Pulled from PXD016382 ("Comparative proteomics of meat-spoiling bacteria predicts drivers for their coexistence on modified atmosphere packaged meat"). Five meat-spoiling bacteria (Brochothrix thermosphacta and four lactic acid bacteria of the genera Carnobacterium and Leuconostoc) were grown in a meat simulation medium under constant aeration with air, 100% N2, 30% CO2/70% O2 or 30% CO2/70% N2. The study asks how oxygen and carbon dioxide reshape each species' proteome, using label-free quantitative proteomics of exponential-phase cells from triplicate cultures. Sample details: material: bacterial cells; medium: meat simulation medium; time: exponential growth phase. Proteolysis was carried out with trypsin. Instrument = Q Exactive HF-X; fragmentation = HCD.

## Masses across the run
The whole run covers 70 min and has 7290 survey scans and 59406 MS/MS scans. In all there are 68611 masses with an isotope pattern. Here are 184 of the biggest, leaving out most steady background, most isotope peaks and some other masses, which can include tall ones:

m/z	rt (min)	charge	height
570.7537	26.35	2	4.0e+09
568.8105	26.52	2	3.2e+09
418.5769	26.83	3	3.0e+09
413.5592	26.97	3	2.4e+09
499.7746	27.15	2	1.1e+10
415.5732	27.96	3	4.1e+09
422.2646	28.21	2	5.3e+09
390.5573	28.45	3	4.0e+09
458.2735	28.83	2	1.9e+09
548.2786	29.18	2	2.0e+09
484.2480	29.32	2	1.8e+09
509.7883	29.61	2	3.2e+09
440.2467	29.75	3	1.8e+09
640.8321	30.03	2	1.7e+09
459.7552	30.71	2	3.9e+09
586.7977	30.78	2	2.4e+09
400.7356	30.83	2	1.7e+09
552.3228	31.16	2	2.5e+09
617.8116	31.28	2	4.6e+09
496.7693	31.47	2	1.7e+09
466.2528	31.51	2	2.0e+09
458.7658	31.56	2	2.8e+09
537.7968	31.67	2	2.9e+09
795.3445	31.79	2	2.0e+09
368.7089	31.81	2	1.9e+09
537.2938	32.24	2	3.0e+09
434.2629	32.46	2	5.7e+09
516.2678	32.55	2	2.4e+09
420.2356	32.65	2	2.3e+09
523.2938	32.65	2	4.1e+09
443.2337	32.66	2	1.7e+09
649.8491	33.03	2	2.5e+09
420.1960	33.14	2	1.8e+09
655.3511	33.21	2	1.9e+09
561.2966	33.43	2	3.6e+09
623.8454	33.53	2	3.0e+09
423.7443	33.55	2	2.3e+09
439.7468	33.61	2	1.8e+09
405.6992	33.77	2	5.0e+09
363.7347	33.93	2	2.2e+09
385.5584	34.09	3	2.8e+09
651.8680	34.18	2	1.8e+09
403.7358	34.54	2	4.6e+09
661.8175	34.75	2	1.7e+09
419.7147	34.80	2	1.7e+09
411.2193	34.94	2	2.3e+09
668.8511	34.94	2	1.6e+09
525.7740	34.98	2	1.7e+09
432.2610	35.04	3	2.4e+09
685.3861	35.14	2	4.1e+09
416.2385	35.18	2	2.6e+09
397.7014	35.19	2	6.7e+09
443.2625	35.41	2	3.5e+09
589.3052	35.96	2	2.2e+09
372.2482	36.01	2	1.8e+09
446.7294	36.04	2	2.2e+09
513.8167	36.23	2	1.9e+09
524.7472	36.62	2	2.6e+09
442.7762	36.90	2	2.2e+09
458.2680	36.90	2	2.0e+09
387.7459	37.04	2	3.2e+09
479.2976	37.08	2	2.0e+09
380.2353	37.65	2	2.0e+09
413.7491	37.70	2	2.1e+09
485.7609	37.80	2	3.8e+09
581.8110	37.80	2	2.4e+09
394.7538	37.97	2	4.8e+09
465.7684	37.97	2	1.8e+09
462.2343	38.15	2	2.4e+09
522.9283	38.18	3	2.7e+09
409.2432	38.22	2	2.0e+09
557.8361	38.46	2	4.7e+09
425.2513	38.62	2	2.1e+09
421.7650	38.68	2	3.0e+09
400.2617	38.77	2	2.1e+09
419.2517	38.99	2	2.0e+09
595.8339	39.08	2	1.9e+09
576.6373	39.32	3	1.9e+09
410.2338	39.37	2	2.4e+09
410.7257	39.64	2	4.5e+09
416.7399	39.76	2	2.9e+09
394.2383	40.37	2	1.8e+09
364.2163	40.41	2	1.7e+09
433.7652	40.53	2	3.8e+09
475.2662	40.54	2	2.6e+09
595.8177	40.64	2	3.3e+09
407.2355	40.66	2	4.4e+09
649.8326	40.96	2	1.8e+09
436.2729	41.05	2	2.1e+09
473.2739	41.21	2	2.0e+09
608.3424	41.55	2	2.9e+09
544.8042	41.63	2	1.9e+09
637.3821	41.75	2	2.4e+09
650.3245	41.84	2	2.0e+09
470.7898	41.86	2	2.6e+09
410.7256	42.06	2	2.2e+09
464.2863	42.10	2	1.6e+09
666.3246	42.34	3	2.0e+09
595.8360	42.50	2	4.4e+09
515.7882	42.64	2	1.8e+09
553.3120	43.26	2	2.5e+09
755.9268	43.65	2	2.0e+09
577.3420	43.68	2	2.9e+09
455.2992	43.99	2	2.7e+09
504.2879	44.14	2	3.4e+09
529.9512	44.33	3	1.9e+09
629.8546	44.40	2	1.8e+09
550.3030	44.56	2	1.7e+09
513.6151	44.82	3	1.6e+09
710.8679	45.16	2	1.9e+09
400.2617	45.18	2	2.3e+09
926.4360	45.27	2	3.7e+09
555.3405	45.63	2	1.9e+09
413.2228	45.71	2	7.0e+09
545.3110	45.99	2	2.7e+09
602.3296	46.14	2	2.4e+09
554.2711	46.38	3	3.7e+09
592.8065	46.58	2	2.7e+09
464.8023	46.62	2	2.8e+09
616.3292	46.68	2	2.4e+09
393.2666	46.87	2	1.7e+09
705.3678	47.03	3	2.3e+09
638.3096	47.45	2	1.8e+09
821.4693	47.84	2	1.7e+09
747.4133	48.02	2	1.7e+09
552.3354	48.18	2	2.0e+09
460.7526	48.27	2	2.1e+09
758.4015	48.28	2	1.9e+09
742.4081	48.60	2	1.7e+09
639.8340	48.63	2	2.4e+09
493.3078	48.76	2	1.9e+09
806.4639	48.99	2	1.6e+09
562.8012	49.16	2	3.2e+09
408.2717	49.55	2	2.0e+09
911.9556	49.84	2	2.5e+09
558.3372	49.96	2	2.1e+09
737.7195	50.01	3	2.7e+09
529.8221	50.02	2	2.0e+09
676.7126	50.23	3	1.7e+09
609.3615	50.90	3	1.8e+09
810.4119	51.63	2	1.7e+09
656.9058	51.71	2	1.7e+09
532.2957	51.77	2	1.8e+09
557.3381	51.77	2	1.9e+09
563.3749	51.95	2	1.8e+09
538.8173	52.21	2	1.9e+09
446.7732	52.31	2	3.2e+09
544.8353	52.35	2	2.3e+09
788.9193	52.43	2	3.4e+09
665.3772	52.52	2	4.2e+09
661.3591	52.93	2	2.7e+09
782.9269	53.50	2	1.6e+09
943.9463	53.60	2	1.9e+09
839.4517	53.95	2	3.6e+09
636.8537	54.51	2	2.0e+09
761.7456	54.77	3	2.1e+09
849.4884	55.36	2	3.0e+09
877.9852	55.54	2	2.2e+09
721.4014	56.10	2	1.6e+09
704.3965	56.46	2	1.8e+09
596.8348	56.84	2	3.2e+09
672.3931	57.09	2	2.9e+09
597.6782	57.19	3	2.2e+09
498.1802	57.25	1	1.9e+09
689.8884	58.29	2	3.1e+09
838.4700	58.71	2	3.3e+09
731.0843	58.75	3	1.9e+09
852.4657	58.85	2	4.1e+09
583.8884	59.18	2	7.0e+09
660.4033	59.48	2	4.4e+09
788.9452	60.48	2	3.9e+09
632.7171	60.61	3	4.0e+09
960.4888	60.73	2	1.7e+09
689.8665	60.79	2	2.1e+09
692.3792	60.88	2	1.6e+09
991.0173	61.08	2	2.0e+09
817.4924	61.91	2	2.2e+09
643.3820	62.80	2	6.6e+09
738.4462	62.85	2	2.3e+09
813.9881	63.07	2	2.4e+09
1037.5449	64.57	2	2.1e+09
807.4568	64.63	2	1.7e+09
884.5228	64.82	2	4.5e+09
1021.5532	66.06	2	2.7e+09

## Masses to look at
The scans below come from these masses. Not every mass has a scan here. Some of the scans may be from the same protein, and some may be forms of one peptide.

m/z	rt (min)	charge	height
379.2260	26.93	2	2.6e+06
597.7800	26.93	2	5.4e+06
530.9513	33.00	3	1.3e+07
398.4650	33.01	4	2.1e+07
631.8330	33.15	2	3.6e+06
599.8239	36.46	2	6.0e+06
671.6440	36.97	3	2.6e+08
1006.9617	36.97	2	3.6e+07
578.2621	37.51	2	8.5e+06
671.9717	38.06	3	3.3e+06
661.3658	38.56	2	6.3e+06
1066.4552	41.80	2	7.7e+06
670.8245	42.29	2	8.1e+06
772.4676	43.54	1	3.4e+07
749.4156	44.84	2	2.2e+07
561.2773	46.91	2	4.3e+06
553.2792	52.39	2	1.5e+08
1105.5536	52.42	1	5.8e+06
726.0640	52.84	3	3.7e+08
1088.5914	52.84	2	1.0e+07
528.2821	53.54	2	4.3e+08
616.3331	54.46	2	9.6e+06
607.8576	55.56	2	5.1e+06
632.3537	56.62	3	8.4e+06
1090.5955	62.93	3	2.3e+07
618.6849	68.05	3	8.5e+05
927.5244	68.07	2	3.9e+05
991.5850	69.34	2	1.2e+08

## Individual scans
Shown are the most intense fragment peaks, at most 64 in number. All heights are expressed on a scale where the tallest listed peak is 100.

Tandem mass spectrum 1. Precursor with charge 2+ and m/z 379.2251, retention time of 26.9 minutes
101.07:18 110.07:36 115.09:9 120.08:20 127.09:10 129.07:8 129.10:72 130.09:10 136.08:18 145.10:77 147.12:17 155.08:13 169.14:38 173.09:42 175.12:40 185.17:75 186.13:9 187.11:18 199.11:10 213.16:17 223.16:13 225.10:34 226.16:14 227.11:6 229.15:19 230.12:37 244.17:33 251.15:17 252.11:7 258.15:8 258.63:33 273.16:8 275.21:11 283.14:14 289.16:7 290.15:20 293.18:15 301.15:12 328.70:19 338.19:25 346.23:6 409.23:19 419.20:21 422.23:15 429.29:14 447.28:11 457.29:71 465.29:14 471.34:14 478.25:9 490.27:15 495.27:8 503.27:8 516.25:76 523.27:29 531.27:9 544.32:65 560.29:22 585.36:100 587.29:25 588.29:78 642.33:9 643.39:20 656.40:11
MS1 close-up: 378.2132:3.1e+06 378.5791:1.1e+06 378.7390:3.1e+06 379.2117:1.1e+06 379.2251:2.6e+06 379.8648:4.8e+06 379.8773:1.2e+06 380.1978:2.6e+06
Annotated peaks: y1+ at 175.12, y4+ at 457.29, y4++ at 229.15, y6+ at 585.36, y6++ at 293.18, y7+ at 656.40, y7++ at 328.70, b2+ at 173.09, b3+ at 230.12, b4+ at 301.15, b2-H2O+ at 155.08, b4-H2O+ at 283.14, a2+ at 145.10, a4+ at 273.16
Peptide matches:
1. TAGAPGKR - 90%
Source protein: ATP-dependent Clp protease proteolytic subunit (clpP, A0A1D2LGV8)

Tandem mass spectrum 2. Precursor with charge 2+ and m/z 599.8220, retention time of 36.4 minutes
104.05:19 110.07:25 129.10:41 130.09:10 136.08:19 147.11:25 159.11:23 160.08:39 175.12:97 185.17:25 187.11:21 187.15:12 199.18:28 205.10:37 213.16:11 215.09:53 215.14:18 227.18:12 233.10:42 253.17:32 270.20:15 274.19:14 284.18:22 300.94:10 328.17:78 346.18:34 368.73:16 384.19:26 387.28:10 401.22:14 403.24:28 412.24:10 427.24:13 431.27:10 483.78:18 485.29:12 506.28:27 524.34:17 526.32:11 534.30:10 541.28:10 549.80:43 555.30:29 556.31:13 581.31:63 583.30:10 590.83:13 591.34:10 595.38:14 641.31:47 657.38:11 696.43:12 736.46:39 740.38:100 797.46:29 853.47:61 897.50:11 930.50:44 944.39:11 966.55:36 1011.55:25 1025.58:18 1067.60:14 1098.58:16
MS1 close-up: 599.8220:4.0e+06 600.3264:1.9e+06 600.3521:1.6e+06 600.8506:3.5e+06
Annotated peaks: y1+ at 147.11, y2+ at 284.18, y3+ at 412.24, y5+ at 641.31, y6+ at 740.38, y7+ at 853.47, y7++ at 427.24, y8+ at 966.55, y8++ at 483.78, y9+ at 1067.60, y9++ at 534.30, b2+ at 233.10, b3+ at 346.18, y1-H2O+ at 129.10, y1-NH3+ at 130.09, b2-H2O+ at 215.09, b3-H2O+ at 328.17, a2+ at 205.10, Imm-M at 104.05, Imm-H at 110.07
Peptide matches:
1. MTLIVNDQHK - 99%
Source protein: Glutamate--tRNA ligase (gltX, A0A1D2LJ95)

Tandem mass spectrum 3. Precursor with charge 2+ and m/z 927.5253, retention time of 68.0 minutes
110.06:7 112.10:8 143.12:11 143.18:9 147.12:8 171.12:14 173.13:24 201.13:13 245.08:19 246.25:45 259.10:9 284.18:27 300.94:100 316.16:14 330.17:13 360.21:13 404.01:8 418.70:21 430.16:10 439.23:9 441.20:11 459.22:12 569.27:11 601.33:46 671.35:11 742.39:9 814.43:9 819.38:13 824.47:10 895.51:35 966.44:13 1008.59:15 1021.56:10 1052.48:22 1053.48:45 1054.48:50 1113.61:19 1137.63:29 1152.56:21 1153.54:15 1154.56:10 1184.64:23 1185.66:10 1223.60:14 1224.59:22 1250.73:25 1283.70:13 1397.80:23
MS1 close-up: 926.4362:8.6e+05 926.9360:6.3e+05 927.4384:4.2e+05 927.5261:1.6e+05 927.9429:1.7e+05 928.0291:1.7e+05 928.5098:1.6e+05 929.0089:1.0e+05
Annotated peaks: y1+ at 147.12, y2+ at 284.18, y7+ at 824.47, y8+ at 895.51, y9+ at 1008.59, y10+ at 1137.63, y11+ at 1250.73, y12+ at 1397.80, b2+ at 171.12, b5-H2O+ at 439.23, a2+ at 143.12
Peptide matches:
1. GIASQFLELAENLAIHK - 99%
Source protein: GNAT family N-acetyltransferase (BTBSAS_10190, A0A1D2K000)

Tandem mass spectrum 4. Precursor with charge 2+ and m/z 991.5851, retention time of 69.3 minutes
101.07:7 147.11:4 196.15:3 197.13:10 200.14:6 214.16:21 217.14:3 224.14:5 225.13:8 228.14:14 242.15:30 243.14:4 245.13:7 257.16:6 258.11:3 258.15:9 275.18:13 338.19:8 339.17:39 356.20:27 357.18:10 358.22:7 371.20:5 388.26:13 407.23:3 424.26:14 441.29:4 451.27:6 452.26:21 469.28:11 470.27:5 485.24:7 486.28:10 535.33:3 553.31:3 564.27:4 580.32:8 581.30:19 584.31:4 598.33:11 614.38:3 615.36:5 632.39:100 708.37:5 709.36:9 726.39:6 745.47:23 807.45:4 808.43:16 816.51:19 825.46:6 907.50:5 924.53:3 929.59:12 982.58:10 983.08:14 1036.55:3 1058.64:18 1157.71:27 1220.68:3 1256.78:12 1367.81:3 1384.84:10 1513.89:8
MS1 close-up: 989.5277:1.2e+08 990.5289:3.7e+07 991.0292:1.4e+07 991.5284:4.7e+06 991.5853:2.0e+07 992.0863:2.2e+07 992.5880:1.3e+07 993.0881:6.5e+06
Annotated peaks: y1+ at 147.11, y2+ at 275.18, y3+ at 388.26, y4+ at 535.33, y5+ at 632.39, y6+ at 745.47, y7+ at 816.51, y8+ at 929.59, y9+ at 1058.64, y10+ at 1157.71, y11+ at 1256.78, y12+ at 1384.84, y13+ at 1513.89, b2+ at 242.15, b3+ at 356.20, b4+ at 469.28, b5+ at 598.33, b6+ at 726.39, b7+ at 825.46, b8+ at 924.53, y2-H2O+ at 257.16, y2-NH3+ at 258.15, y5-NH3+ at 615.36, y12-NH3+ at 1367.81, b2-H2O+ at 224.14, b2-NH3+ at 225.13, b3-H2O+ at 338.19, b3-NH3+ at 339.17, b4-H2O+ at 451.27, b4-NH3+ at 452.26, b5-H2O+ at 580.32, b5-NH3+ at 581.30, b6-H2O+ at 708.37, b6-NH3+ at 709.36, b7-H2O+ at 807.45, b7-NH3+ at 808.43, b8-NH3+ at 907.50, b9-NH3+ at 1036.55, b11-NH3+ at 1220.68, a1+ at 101.07, a2+ at 214.16, a4+ at 441.29, precursor-H2O++ at 982.58, precursor-NH3++ at 983.08, internal-LN-CO at 200.14, internal-PF-CO at 217.14, internal-LN at 228.14, internal-LE at 243.14, internal-PF at 245.13, internal-EQ at 258.11, internal-NLE at 357.18, internal-LPF at 358.22, internal-LEQ at 371.20, internal-NLEQ at 485.24, internal-PFLQ at 486.28
Peptide matches:
1. QLNLEQVVELALPFLQK - 99%
Source protein: Glutamate--tRNA ligase (gltX, A0A1D2LJ95)

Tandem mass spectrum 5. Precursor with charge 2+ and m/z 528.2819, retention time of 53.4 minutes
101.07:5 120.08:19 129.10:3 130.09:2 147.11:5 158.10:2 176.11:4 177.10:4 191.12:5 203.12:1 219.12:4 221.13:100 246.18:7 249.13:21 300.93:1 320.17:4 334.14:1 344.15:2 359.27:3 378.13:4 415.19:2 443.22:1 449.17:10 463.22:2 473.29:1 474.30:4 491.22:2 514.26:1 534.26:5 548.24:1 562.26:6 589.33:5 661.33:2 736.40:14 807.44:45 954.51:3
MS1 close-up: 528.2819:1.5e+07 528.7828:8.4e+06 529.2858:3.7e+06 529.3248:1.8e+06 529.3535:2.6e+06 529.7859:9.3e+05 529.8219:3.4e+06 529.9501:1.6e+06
Annotated peaks: y1+ at 147.11, y2+ at 246.18, y3+ at 359.27, y4+ at 474.30, y5+ at 589.33, y6+ at 736.40, y7+ at 807.44, y8+ at 954.51, b2+ at 249.13, b3+ at 320.17, y1-H2O+ at 129.10, y1-NH3+ at 130.09, a2+ at 221.13, internal-FA-CO at 191.12, internal-FA at 219.12, internal-AFD at 334.14, internal-DDI at 344.15, internal-FDD at 378.13, internal-DDIV at 443.22, internal-AFDD at 449.17, internal-FDDI at 491.22, Imm-F at 120.08
Peptide matches:
1. TFAFDDIVK - 99%
Source protein: Glutamate--tRNA ligase (gltX, A0A1D2LJ95)

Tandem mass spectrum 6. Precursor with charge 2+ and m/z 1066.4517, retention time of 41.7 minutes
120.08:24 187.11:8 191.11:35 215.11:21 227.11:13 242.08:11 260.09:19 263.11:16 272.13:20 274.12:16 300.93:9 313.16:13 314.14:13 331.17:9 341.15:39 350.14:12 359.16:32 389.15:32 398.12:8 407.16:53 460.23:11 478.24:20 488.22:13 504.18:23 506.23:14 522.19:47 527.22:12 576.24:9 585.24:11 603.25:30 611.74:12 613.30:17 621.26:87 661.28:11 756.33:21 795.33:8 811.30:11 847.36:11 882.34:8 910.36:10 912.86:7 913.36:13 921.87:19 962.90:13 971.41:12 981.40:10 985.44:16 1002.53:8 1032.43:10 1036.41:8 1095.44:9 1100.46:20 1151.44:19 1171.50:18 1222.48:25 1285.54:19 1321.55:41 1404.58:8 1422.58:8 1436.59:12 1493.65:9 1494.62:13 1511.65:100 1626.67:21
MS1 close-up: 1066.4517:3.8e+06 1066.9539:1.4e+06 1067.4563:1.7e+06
Annotated peaks: y2+ at 191.11, y6+ at 613.30, y9+ at 985.44, y10+ at 1100.46, y11+ at 1171.50, y12+ at 1285.54, y14+ at 1511.65, y14++ at 756.33, y15+ at 1626.67, b2+ at 215.11, b3+ at 272.13, b4+ at 359.16, b5+ at 506.23, b6+ at 621.26, b8+ at 847.36, b10+ at 1032.43, b17++ at 921.87, b18++ at 971.41, y14-H2O+ at 1493.65, y14-NH3+ at 1494.62, b4-H2O+ at 341.15, b5-H2O+ at 488.22, b6-H2O+ at 603.25, b17-H2O++ at 912.86, b17-NH3++ at 913.36, b18-NH3++ at 962.90, a2+ at 187.11, a4+ at 331.17, a5+ at 478.24, internal-PE at 227.11, internal-DGS-H2O at 242.08, internal-DGS at 260.09, internal-FD at 263.11, internal-SFD at 350.14, internal-DGSF at 407.16, internal-PENAD at 527.22, Imm-F at 120.08
Peptide matches:
1. VDGSFDPENADNEEHDAVTA - 99%
Source protein: L-cystine uptake protein TcyP (tcyP, A0A1D2LA13)

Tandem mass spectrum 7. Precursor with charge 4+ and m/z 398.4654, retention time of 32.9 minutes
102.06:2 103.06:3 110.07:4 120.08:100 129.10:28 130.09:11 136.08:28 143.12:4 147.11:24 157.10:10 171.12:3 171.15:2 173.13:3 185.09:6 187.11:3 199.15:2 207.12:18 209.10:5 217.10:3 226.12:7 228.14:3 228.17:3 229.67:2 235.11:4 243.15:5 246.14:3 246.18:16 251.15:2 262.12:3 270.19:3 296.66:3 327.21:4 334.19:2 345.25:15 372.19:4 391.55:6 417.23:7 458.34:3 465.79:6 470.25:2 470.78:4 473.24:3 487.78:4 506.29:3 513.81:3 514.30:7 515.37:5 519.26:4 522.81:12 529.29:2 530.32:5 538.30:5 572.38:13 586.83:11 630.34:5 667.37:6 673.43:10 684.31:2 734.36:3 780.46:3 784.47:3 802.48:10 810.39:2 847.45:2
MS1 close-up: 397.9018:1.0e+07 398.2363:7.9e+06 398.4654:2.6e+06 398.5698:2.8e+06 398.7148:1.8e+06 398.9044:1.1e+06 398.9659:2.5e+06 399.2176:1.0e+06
Annotated peaks: y4+ at 417.23, y5+ at 530.32, y6+ at 667.37, y6++ at 334.19, y7+ at 780.46, y9++ at 487.78, y10++ at 538.30, y11++ at 586.83, y11+++ at 391.55, y12++ at 630.34, b2+ at 235.11, y10-H2O++ at 529.29, b2-H2O+ at 217.10, a2+ at 207.12, Imm-H at 110.07, Imm-Y at 136.08
Peptide matches:
1. YAPSPTGHLHIGNAR - 99%
Source protein: Glutamate--tRNA ligase (gltX, A0A1D2LJ95)
Likely co-fragmented peptide: FNKETGGLVVK/3 at m/z 397.90, with y1+ at 147.11, y2+ at 246.18, b2+ at 262.12, y3+ at 345.25, y4+ at 458.34, b4+ at 519.26, y6+ at 572.38, y7+ at 673.43, b7+ at 734.36, y8+ at 802.48, b8+ at 847.45

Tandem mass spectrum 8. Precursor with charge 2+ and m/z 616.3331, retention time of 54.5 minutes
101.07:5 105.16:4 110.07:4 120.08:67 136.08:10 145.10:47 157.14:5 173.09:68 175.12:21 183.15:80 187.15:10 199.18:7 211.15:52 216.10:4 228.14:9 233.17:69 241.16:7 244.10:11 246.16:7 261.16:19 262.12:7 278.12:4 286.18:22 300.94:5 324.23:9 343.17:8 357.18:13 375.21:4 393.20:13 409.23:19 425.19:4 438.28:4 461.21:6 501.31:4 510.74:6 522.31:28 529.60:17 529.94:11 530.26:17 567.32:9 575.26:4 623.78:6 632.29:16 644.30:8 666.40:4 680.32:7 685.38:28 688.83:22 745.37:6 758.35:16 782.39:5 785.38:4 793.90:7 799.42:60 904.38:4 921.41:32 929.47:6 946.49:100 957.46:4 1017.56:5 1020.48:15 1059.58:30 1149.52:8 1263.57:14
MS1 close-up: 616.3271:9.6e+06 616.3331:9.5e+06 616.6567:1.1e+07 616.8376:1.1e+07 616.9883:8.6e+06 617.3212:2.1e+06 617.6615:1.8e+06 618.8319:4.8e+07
Annotated peaks: y1+ at 175.12, y2+ at 246.16, y3+ at 409.23, y4+ at 522.31, y5+ at 685.38, y6+ at 799.42, y7+ at 946.49, y8+ at 1059.58, b2+ at 173.09, b3+ at 286.18, y6-NH3+ at 782.39, y7-NH3+ at 929.47, a2+ at 145.10, internal-FN at 262.12, internal-NY at 278.12, internal-FNY at 425.19, Imm-F at 120.08, Imm-Y at 136.08
Peptide matches:
1. TAIFNYLYAR - 90%
Source protein: Glutamate--tRNA ligase (gltX, A0A1D2LJ95)
Likely co-fragmented peptide: LFPIINEVYNNHSMR/3 at m/z 616.32, with b2+ at 261.16, y3+ at 393.20, y4+ at 530.26, y5+ at 644.30, y6+ at 758.35, y7+ at 921.41, y8+ at 1020.48, y9+ at 1149.52, y10+ at 1263.57

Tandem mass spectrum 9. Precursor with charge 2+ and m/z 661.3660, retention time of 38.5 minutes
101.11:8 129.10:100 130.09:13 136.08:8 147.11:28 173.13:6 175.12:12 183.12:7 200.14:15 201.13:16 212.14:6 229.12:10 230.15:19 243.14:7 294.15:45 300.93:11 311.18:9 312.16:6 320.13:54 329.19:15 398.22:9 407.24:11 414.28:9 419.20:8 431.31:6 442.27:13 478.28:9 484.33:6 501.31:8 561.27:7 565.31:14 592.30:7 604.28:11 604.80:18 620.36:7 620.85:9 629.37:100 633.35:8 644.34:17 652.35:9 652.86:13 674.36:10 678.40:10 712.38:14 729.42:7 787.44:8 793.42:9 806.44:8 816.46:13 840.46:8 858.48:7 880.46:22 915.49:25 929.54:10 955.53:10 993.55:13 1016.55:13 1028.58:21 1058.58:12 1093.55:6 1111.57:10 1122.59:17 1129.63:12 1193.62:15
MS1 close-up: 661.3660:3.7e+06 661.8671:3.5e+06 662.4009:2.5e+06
Annotated peaks: y1+ at 147.11, y2+ at 294.15, y3+ at 407.24, y4+ at 478.28, y5+ at 565.31, y6+ at 678.40, y7+ at 793.42, y8+ at 880.46, y9+ at 993.55, y10+ at 1122.59, y11+ at 1193.62, b2+ at 200.14, b3+ at 329.19, b4+ at 442.27, b6+ at 644.34, b9+ at 915.49, b10+ at 1028.58, y1-H2O+ at 129.10, y1-NH3+ at 130.09, y2-CH4SO+ at 230.15, y5-CH4SO+ at 501.31, y7-CH4SO+ at 729.42, y8-CH4SO+ at 816.46, y9-CH4SO+ at 929.54, y10-CH4SO+ at 1058.58, y11-CH4SO+ at 1129.63, b2-NH3+ at 183.12, b3-H2O+ at 311.18, b3-NH3+ at 312.16, a1+ at 101.11, a4+ at 414.28, precursor-CH4SO++ at 629.37, precursor-NH3++ at 652.86
Peptide matches:
1. KAELSDISAIM(ox)K - 99%
Source protein: GNAT family N-acetyltransferase (BTBSAS_10190, A0A1D2K000)

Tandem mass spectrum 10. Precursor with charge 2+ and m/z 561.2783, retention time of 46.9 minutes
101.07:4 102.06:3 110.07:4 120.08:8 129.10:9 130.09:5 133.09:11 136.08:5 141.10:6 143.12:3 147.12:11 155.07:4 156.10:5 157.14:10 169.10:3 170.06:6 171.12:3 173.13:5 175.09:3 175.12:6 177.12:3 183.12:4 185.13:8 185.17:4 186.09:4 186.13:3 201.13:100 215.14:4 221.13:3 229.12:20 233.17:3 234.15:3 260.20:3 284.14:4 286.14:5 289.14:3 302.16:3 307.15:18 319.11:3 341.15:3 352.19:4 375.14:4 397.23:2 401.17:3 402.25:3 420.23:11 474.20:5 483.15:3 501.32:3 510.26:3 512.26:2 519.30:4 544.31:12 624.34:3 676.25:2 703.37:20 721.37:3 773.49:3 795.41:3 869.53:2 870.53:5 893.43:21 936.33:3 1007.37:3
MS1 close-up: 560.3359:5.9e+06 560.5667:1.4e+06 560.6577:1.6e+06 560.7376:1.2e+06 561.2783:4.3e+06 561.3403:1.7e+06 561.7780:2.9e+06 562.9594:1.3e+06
Annotated peaks: y1+ at 147.12, y2+ at 307.15, y3+ at 420.23, y4+ at 519.30, y7+ at 893.43, b2+ at 229.12, b3+ at 286.14, b4+ at 401.17, y1-H2O+ at 129.10, y1-NH3+ at 130.09, y2-H2O+ at 289.14, a2+ at 201.13, internal-IG-CO at 143.12, internal-IG at 171.12, internal-W(ox)V at 302.16, internal-GDW(ox) at 375.14, internal-GDW(ox)V at 474.20
Peptide matches:
1. DIGDW(ox)VIC(cam)K - 90%
Source protein: Glutamate--tRNA ligase (gltX, A0A1D2LJ95)

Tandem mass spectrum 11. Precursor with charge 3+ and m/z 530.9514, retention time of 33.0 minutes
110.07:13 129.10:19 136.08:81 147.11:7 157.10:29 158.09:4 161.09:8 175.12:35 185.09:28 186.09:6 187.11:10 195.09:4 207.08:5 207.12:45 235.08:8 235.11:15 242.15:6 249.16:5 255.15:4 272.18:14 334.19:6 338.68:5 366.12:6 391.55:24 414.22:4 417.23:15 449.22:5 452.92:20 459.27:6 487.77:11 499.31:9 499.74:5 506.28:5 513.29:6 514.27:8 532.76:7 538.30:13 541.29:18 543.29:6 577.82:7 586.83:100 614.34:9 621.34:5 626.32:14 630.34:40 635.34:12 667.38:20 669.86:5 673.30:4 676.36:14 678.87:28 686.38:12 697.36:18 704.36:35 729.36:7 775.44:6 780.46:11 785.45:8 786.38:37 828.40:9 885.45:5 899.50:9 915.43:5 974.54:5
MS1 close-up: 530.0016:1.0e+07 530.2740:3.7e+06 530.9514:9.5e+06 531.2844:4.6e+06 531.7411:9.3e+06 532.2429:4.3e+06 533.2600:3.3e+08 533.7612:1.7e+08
Same neutral mass as scan 7, at another charge and at about the same time. Shared peaks include that scan's y4+, y6+, y6++, y7+, y9++, y10++, y11++ and y12++.
Annotated peaks: y1+ at 175.12, y4+ at 417.23, y6+ at 667.38, y6++ at 334.19, y7+ at 780.46, y9+ at 974.54, y9++ at 487.77, y10++ at 538.30, y11++ at 586.83, y12++ at 630.34, y13++ at 678.87, y13+++ at 452.92, b2+ at 235.11, y1-NH3+ at 158.09, y5-NH3+ at 513.29, y11-H2O++ at 577.82, y12-H2O++ at 621.34, y13-H2O++ at 669.86, a2+ at 207.12, internal-PS-CO at 157.10, internal-PS at 185.09, internal-NA at 186.09, internal-GH at 195.09, internal-PTGHL at 506.28, Imm-H at 110.07, Imm-Y at 136.08
Peptide matches:
1. YAPSPTGHLHIGNAR - 99%
Source protein: Glutamate--tRNA ligase (gltX, A0A1D2LJ95)
Likely co-fragmented peptide: M(ox)SMAGFTSSK/2 at m/z 531.74, with y1+ at 147.11, b2+ at 235.08, b3+ at 366.12, y6+ at 626.32, y7+ at 697.36, y8+ at 828.40

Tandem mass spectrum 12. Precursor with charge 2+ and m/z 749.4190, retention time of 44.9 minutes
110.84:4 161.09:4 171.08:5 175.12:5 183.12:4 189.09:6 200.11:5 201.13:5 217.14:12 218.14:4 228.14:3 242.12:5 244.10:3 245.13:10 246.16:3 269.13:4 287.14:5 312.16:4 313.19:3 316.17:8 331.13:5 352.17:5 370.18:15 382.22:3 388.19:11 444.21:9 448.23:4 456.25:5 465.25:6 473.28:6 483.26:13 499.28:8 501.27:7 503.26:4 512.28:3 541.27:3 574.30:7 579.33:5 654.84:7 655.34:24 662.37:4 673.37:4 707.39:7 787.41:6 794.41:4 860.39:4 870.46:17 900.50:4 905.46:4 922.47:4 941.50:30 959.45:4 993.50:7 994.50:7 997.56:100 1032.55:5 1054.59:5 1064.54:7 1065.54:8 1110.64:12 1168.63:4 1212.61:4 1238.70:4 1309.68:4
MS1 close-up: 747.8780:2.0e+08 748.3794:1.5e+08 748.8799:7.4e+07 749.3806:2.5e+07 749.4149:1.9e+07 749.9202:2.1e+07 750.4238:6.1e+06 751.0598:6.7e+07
Annotated peaks: y1+ at 175.12, y4+ at 503.26, y5+ at 574.30, y6+ at 673.37, y7+ at 787.41, y8+ at 900.50, y9+ at 997.56, y9++ at 499.28, y10+ at 1110.64, y12+ at 1238.70, b2+ at 189.09, b5+ at 388.19, b6+ at 501.27, y2-NH3+ at 287.14, b2-H2O+ at 171.08, b3-H2O+ at 242.12, b5-H2O+ at 370.18, b6-H2O+ at 483.26, a2+ at 161.09, a6+ at 473.28, internal-AQ at 200.11, internal-LN at 228.14, internal-AGAL at 313.19
Peptide matches:
1. TSAGALPLNVAAQER - 99%
Source protein: L-cystine uptake protein TcyP (tcyP, A0A1D2LA13)
Likely co-fragmented peptide: ISENIAYQYAVAR/2 at m/z 749.40, with b2+ at 201.13, y2+ at 246.16, b4+ at 444.21, y5+ at 579.33, y6+ at 707.39, y7+ at 870.46, y8+ at 941.50, y9+ at 1054.59, y10+ at 1168.63

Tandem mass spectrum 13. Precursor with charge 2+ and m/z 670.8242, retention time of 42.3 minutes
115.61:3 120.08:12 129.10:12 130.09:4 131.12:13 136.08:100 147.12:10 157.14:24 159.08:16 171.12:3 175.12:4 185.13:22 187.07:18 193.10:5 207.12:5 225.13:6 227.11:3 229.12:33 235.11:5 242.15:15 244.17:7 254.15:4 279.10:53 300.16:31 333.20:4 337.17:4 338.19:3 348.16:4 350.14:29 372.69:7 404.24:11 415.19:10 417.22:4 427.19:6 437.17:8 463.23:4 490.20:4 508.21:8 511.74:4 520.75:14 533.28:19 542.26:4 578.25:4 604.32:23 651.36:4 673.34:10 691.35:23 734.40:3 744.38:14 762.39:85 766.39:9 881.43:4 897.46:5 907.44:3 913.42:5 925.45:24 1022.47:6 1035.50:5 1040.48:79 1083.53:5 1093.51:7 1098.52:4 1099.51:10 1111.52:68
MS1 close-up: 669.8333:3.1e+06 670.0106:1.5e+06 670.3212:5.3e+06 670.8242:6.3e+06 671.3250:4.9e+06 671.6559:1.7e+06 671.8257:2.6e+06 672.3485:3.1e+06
Annotated peaks: y1+ at 147.12, y5+ at 651.36, y6+ at 766.39, y7+ at 913.42, y8+ at 1099.51, b2+ at 242.15, y1-H2O+ at 129.10, y1-NH3+ at 130.09, y8-CH4SO+ at 1035.50, b2-NH3+ at 225.13, Imm-Y at 136.08
Peptide matches:
1. LQWM(ox)N(deam)NQYVK - 65%
Source protein: Glutamate--tRNA ligase (gltX, A0A1D2LJ95), if the peptide is right

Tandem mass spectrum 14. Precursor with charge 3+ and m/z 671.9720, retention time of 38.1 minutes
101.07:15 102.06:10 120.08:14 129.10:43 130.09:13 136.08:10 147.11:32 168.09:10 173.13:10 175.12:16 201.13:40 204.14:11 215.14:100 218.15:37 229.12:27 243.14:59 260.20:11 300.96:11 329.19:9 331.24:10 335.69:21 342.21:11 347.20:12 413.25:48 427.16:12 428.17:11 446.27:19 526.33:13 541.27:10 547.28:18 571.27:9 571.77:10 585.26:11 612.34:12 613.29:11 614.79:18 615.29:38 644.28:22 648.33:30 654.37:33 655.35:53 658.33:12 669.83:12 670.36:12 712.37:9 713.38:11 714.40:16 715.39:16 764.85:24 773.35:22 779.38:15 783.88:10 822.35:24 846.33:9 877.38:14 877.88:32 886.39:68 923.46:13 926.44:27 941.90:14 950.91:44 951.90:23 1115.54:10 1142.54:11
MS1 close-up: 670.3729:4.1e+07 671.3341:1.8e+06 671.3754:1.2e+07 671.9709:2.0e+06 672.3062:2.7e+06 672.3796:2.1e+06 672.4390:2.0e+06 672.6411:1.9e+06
Annotated peaks: y1+ at 147.11, y2+ at 218.15, y3+ at 347.20, y5+ at 547.28, y6+ at 648.33, y7+ at 779.38, y8+ at 926.44, y13++ at 764.85, y14++ at 822.35, y15++ at 886.39, y16++ at 950.91, b2+ at 243.14, y1-H2O+ at 129.10, y1-NH3+ at 130.09, y2-NH3+ at 201.13, y3-H2O+ at 329.19, y15-H2O++ at 877.38, y15-NH3++ at 877.88, y16-H2O++ at 941.90, a2+ at 215.14, Imm-Q at 101.07, Imm-E at 102.06, Imm-F at 120.08
Peptide matches:
1. IEQDTDRDN(deam)FMTAEEAK - 90%
Source protein: ATP-dependent Clp protease proteolytic subunit (clpP, A0A1D2LGV8)

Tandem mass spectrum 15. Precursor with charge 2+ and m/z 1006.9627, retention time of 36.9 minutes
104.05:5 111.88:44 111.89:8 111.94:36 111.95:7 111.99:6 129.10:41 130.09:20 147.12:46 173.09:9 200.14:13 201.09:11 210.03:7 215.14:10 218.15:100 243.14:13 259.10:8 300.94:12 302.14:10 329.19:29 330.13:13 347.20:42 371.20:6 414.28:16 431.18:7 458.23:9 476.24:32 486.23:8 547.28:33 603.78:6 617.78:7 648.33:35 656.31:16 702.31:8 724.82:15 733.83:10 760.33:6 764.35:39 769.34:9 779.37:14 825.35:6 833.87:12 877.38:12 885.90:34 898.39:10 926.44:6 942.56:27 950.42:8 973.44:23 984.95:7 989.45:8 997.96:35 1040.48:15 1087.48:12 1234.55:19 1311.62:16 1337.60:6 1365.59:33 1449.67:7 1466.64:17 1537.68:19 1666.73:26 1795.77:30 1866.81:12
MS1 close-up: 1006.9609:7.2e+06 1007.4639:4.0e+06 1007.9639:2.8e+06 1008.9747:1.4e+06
Compared with scan 14, this peptide measures about 0.98 Da lighter. Shared peaks include scan 14's b2+, y1+, y2+, y3+, y5+, y6+, y7+ and y8+. Shifted by that mass, divided by the ion's charge: that scan's y13++ to 764.35, y15++ to 885.90, y16++ to 950.42.
Annotated peaks: y1+ at 147.12, y2+ at 218.15, y3+ at 347.20, y4+ at 476.24, y5+ at 547.28, y6+ at 648.33, y7+ at 779.37, y8+ at 926.44, y9+ at 1040.48, y11+ at 1311.62, y11++ at 656.31, y13++ at 764.35, y15++ at 885.90, y16++ at 950.42, b2+ at 243.14, b3+ at 371.20, b4+ at 486.23, b6+ at 702.31, b8+ at 973.44, b9+ at 1087.48, b10+ at 1234.55, b10++ at 617.78, b11+ at 1365.59, b12+ at 1466.64, b12++ at 733.83, b13+ at 1537.68, b13++ at 769.34, b14+ at 1666.73, b14++ at 833.87, b15+ at 1795.77, b15++ at 898.39, b16+ at 1866.81, y1-H2O+ at 129.10, y1-NH3+ at 130.09, y2-H2O+ at 200.14, y3-H2O+ at 329.19, y4-H2O+ at 458.23, y15-NH3++ at 877.38, b12-H2O++ at 724.82, b14-NH3++ at 825.35, a2+ at 215.14, a11+ at 1337.60, precursor-H2O++ at 997.96, internal-TA at 173.09, internal-AE at 201.09, internal-EE at 259.10, internal-TAE at 302.14, internal-AEE at 330.13, internal-TAEE at 431.18, Imm-M at 104.05
Peptide matches:
1. IEQDTDRDNFMTAEEAK - 99%
Source protein: ATP-dependent Clp protease proteolytic subunit (clpP, A0A1D2LGV8)

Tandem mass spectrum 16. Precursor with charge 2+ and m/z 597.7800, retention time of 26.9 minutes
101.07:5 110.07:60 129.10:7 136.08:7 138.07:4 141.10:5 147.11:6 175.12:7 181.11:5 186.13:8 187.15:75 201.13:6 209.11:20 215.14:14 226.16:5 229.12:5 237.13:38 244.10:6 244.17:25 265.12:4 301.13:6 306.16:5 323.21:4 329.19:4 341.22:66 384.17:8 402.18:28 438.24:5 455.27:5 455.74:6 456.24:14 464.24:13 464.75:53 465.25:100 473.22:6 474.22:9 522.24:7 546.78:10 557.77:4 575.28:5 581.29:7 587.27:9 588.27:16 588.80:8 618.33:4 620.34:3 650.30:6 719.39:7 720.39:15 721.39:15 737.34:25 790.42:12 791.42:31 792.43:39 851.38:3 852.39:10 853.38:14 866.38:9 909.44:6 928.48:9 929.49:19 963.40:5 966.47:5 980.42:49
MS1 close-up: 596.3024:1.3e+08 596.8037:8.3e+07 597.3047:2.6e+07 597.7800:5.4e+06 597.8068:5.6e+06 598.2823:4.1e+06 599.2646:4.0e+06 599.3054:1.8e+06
Annotated peaks: y1+ at 175.12, y2+ at 306.16, y4+ at 522.24, y5+ at 650.30, y6+ at 737.34, y7+ at 866.38, y8+ at 980.42, b2+ at 215.14, b3+ at 329.19, y8-NH3+ at 963.40, a2+ at 187.15, Imm-Q at 101.07
Peptide matches:
1. TINESQSEMR - 90%
Source protein: Sensor histidine kinase (CNY62_01610, A0A1D2LZ96)
Likely co-fragmented peptide: TYHATYNPPK/2 at m/z 596.30, with y1+ at 147.11, y2+ at 244.17, b2+ at 265.12, y3+ at 341.22, b3+ at 402.18, y4+ at 455.27, b4+ at 473.22, y5+ at 618.33, y7+ at 790.42, b7+ at 851.38

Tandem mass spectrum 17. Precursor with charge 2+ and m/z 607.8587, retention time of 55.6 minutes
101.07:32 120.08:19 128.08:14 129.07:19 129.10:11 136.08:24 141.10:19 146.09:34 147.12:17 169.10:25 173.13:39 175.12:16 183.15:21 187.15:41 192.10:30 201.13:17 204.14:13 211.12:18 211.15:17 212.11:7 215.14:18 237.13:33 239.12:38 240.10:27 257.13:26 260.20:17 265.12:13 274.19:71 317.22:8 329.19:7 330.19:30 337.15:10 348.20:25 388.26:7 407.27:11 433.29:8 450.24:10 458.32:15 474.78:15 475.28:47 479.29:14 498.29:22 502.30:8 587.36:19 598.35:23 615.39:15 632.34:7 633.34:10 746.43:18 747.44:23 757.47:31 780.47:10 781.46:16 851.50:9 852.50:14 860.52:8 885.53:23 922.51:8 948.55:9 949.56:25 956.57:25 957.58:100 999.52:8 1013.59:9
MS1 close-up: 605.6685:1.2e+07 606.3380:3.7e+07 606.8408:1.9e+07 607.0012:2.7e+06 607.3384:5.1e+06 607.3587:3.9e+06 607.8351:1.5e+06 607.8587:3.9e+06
Annotated peaks: y1+ at 175.12, y4+ at 458.32, y5+ at 587.36, y7+ at 757.47, y8+ at 885.53, y9+ at 1013.59, b2+ at 201.13, b3+ at 329.19, y9-H2O++ at 498.29, a2+ at 173.13, precursor-H2O++ at 598.35, Imm-Q at 101.07
Peptide matches:
1. SLQQGIEGLLR at M+1 - 99%
Source protein: Sensor histidine kinase (CNY62_01610, A0A1D2LZ96)

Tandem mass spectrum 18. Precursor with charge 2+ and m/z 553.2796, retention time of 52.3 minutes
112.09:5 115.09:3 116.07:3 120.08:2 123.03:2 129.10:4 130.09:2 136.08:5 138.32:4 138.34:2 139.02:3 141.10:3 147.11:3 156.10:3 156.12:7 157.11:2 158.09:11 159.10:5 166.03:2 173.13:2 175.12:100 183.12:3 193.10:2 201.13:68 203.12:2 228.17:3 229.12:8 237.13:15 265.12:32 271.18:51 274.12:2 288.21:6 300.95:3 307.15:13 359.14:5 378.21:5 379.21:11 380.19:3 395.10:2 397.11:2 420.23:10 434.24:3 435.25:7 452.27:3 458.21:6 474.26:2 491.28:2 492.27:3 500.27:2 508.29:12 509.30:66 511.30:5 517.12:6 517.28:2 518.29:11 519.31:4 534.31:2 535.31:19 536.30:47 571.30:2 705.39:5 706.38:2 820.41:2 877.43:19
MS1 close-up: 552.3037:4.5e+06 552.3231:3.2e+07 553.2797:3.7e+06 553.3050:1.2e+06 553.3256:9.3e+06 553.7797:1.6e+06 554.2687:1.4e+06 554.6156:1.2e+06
Against scan 10, the neutral mass is about 16.00 Da lighter. Recurring here: scan 10's b2+, y1+, y2+, y3+ and y4+. Shifted by that mass: scan 10's y7+ to 877.43.
Annotated peaks: y1+ at 147.11, y2+ at 307.15, y3+ at 420.23, y4+ at 519.31, y5+ at 705.39, y6+ at 820.41, y7+ at 877.43, b2+ at 229.12, y1-H2O+ at 129.10, y1-NH3+ at 130.09, a2+ at 201.13, internal-GDW at 359.14, internal-GDWV at 458.21, Imm-W at 159.10
Peptide matches:
1. DIGDWVIC(cam)K - 99%
Source protein: Glutamate--tRNA ligase (gltX, A0A1D2LJ95)

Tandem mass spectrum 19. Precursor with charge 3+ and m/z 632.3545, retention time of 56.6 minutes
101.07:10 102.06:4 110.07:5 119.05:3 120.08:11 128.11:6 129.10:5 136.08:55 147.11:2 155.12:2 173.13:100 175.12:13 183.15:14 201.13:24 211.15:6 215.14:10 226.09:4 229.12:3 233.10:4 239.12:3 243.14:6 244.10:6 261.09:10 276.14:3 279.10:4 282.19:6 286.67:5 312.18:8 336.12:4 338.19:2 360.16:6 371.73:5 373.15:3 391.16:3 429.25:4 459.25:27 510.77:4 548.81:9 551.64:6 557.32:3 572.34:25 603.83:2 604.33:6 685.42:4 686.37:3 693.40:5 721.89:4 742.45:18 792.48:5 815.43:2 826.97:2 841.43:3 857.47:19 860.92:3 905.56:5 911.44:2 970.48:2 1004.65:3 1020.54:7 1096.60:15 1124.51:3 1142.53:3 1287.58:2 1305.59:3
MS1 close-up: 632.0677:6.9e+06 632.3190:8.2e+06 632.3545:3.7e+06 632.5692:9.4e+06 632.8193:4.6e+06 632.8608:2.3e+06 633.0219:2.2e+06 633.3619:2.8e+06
Annotated peaks: y1+ at 175.12, y4+ at 572.34, y4++ at 286.67, y6+ at 815.43, y9+ at 1096.60, y9++ at 548.81, y12++ at 721.89, y14++ at 826.97, y14+++ at 551.64, b2+ at 243.14, y10-H2O++ at 603.83, y10-NH3++ at 604.33, a2+ at 215.14, Imm-Q at 101.07, Imm-E at 102.06, Imm-H at 110.07, Imm-F at 120.08
Peptide matches:
1. IEPIAFQPALENHLFR - 90%
Source protein: Sensor histidine kinase (CNY62_01610, A0A1D2LZ96)

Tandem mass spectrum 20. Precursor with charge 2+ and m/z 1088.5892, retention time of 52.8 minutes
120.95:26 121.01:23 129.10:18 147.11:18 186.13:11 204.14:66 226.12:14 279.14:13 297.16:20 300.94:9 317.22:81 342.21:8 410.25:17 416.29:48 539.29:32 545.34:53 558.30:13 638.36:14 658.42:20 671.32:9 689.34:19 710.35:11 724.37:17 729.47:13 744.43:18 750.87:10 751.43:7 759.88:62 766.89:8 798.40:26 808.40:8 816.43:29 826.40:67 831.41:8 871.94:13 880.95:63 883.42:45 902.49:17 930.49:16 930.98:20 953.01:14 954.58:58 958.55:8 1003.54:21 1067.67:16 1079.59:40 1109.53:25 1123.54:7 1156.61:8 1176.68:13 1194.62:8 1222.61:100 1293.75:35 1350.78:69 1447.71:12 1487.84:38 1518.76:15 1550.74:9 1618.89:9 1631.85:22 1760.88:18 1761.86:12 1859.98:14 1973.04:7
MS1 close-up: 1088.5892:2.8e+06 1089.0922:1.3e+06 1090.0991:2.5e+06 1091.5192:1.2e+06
Annotated peaks: y1+ at 147.11, y2+ at 204.14, y3+ at 317.22, y4+ at 416.29, y5+ at 545.34, y6+ at 658.42, y9+ at 954.58, y10+ at 1067.67, y12+ at 1293.75, y13+ at 1350.78, y14+ at 1487.84, y14++ at 744.43, y15+ at 1618.89, y17++ at 902.49, y18++ at 953.01, y19++ at 1003.54, b6+ at 558.30, b7+ at 689.34, b8+ at 826.40, b9+ at 883.42, b11+ at 1109.53, b12+ at 1222.61, b14+ at 1447.71, b14++ at 724.37, b15+ at 1518.76, b15++ at 759.88, b16+ at 1631.85, b16++ at 816.43, b17+ at 1760.88, b17++ at 880.95, b18++ at 930.49, b19+ at 1973.04, y1-H2O+ at 129.10, y2-H2O+ at 186.13, b7-H2O+ at 671.32, b17-H2O++ at 871.94, a8+ at 798.40, a12+ at 1194.62, precursor-H2O++ at 1079.59, internal-PQ at 226.12, internal-PQA at 297.16, internal-IEV at 342.21, internal-LPQA at 410.25, internal-PQAIE at 539.29, internal-PQAIEV at 638.36, b18++ isotope at 930.98
Peptide matches:
1. VATTGQMHGPELPQAIEVLGK - 99%
Source protein: Glutamate--tRNA ligase (gltX, A0A1D2LJ95)

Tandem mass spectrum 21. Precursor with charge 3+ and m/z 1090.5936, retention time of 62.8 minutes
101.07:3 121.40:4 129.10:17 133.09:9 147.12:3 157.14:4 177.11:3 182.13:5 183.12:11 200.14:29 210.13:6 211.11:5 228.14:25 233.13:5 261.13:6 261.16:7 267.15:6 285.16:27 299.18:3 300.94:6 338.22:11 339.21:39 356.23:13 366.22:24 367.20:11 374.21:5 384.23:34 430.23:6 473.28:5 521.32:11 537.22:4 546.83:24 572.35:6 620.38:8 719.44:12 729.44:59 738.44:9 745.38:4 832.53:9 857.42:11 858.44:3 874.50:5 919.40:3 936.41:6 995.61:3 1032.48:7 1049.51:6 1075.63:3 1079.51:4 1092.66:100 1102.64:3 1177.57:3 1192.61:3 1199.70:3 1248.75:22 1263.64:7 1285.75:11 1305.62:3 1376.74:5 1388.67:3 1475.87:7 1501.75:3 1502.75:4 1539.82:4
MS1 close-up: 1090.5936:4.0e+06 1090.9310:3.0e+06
Annotated peaks: -
Peptide matches: unknown

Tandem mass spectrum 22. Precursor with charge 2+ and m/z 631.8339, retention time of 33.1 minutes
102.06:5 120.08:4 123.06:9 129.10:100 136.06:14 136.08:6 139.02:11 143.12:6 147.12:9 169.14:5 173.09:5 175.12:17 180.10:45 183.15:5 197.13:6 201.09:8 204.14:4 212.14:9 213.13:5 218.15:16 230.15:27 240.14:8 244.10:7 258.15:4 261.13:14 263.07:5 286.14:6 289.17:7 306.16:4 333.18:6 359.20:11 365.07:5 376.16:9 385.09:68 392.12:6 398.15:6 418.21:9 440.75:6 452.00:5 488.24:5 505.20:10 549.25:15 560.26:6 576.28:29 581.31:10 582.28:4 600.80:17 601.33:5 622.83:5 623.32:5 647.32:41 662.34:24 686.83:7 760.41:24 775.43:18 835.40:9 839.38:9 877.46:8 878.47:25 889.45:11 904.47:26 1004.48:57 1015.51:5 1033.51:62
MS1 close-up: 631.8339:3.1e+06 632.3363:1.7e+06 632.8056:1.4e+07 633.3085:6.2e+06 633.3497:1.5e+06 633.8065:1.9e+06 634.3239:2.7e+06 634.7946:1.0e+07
Annotated peaks: y1+ at 175.12, y3+ at 418.21, y4+ at 549.25, y5+ at 662.34, y6+ at 775.43, y7+ at 904.47, y8+ at 1033.51, y9++ at 581.31, b2+ at 230.15, b3+ at 359.20, b4+ at 488.24, b5+ at 601.33, y8-H2O+ at 1015.51, b2-H2O+ at 212.14, b2-NH3+ at 213.13, precursor-H2O++ at 622.83, precursor-NH3++ at 623.32, Imm-E at 102.06
Peptide matches:
1. TKEEILMNER - 99%
Source protein: Sensor histidine kinase (CNY62_01610, A0A1D2LZ96)
Likely co-fragmented peptide: LM(ox)DELAGTENR/2 at m/z 632.81, with b2+ at 261.13, y2+ at 289.17, b3+ at 376.16, b4+ at 505.20, y5+ at 576.28, y6+ at 647.32, y7+ at 760.41, y8+ at 889.45, y9+ at 1004.48

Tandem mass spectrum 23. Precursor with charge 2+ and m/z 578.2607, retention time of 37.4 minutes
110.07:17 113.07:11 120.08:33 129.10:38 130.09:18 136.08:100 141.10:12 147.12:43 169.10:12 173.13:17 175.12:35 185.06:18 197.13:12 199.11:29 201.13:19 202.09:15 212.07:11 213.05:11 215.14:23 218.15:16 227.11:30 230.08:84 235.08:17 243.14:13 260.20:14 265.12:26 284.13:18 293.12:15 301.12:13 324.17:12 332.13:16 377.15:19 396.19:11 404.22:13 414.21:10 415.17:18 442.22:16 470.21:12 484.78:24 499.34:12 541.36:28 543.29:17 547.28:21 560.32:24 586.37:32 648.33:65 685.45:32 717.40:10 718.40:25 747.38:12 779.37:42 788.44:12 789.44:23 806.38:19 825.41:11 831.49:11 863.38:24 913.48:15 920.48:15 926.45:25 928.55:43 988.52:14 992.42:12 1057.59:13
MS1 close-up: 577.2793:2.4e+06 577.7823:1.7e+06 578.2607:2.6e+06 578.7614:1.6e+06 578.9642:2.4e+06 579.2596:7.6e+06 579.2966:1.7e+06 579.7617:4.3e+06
Relative to scan 15, the neutral mass is about 857.40 Da lighter. The peaks in common include that scan's y1+, y2+, y5+, y6+, y7+ and y8+. Shifted by that mass: that scan's b9+ to 230.08 (b2+ here), b10+ to 377.15 (b3+ here).
Annotated peaks: y1+ at 147.12, y2+ at 218.15, y5+ at 547.28, y6+ at 648.33, y7+ at 779.37, y8+ at 926.45, b2+ at 230.08, b3+ at 377.15, y1-H2O+ at 129.10, y1-NH3+ at 130.09, y2-NH3+ at 201.13, b2-H2O+ at 212.07, b2-NH3+ at 213.05, a2+ at 202.09, Imm-F at 120.08
Peptide matches:
1. DNFMTAEEAK - 99%
Source protein: ATP-dependent Clp protease proteolytic subunit (clpP, A0A1D2LGV8)

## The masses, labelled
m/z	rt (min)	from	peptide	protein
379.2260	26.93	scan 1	TAGAPGKR	clpP
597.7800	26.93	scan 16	TINESQSEMR	Sensor histidine kinase (A0A1D2LZ96)
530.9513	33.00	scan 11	YAPSPTGHLHIGNAR	gltX
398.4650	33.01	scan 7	YAPSPTGHLHIGNAR	gltX
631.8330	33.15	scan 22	TKEEILMNER	Sensor histidine kinase (A0A1D2LZ96)
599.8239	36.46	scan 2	MTLIVNDQHK	gltX
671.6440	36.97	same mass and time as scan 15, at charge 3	IEQDTDRDNFMTAEEAK	clpP
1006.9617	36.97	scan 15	IEQDTDRDNFMTAEEAK	clpP
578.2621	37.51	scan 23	DNFMTAEEAK	clpP
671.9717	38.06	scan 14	IEQDTDRDN(deam)FMTAEEAK	clpP
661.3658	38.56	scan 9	KAELSDISAIM(ox)K	GNAT family N-acetyltransferase (A0A1D2K000)
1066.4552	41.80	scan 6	VDGSFDPENADNEEHDAVTA	tcyP
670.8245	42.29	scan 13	LQWM(ox)N(deam)NQYVK (uncertain)	gltX, if the peptide is right
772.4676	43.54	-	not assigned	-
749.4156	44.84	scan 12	TSAGALPLNVAAQER	tcyP
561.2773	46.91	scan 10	DIGDW(ox)VIC(cam)K	gltX
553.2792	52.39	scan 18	DIGDWVIC(cam)K	gltX
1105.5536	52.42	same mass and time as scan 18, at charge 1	DIGDWVIC(cam)K	gltX
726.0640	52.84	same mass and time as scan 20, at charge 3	VATTGQMHGPELPQAIEVLGK	gltX
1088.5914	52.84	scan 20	VATTGQMHGPELPQAIEVLGK	gltX
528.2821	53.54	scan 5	TFAFDDIVK	gltX
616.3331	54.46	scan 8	TAIFNYLYAR	gltX
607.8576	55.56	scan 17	SLQQGIEGLLR at M+1	Sensor histidine kinase (A0A1D2LZ96)
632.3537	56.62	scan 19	IEPIAFQPALENHLFR	Sensor histidine kinase (A0A1D2LZ96)
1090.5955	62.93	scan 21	not assigned	-
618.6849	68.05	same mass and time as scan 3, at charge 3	GIASQFLELAENLAIHK	GNAT family N-acetyltransferase (A0A1D2K000)
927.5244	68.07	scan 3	GIASQFLELAENLAIHK	GNAT family N-acetyltransferase (A0A1D2K000)
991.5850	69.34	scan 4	QLNLEQVVELALPFLQK	gltX

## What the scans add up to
- Scans 1, 14, 15 and 23: 3 peptides of ATP-dependent Clp protease proteolytic subunit (clpP, A0A1D2LGV8). These scans cover residues 105-112 and 165-181 of its 197 residues.
- Scans 2, 4, 5, 7, 8, 10, 11, 18 and 20: 7 peptides of Glutamate--tRNA ligase (gltX, A0A1D2LJ95). These scans cover residues 9-33, 167-175, 184-192, 245-254, 334-350 and 458-478 of its 489 residues. Scan 13 may belong here too.
- Scans 3 and 9: 2 peptides of GNAT family N-acetyltransferase (BTBSAS_10190, A0A1D2K000). These scans cover residues 4-15 and 101-117 of its 164 residues.
- Scans 6 and 12: 2 peptides of L-cystine uptake protein TcyP (tcyP, A0A1D2LA13). These scans cover residues 307-321 and 441-460 of its 460 residues.
- Scans 16, 17, 19 and 22: 4 peptides of Sensor histidine kinase (CNY62_01610, A0A1D2LZ96). These scans cover residues 139-148, 196-205, 220-230 and 244-259 of its 352 residues.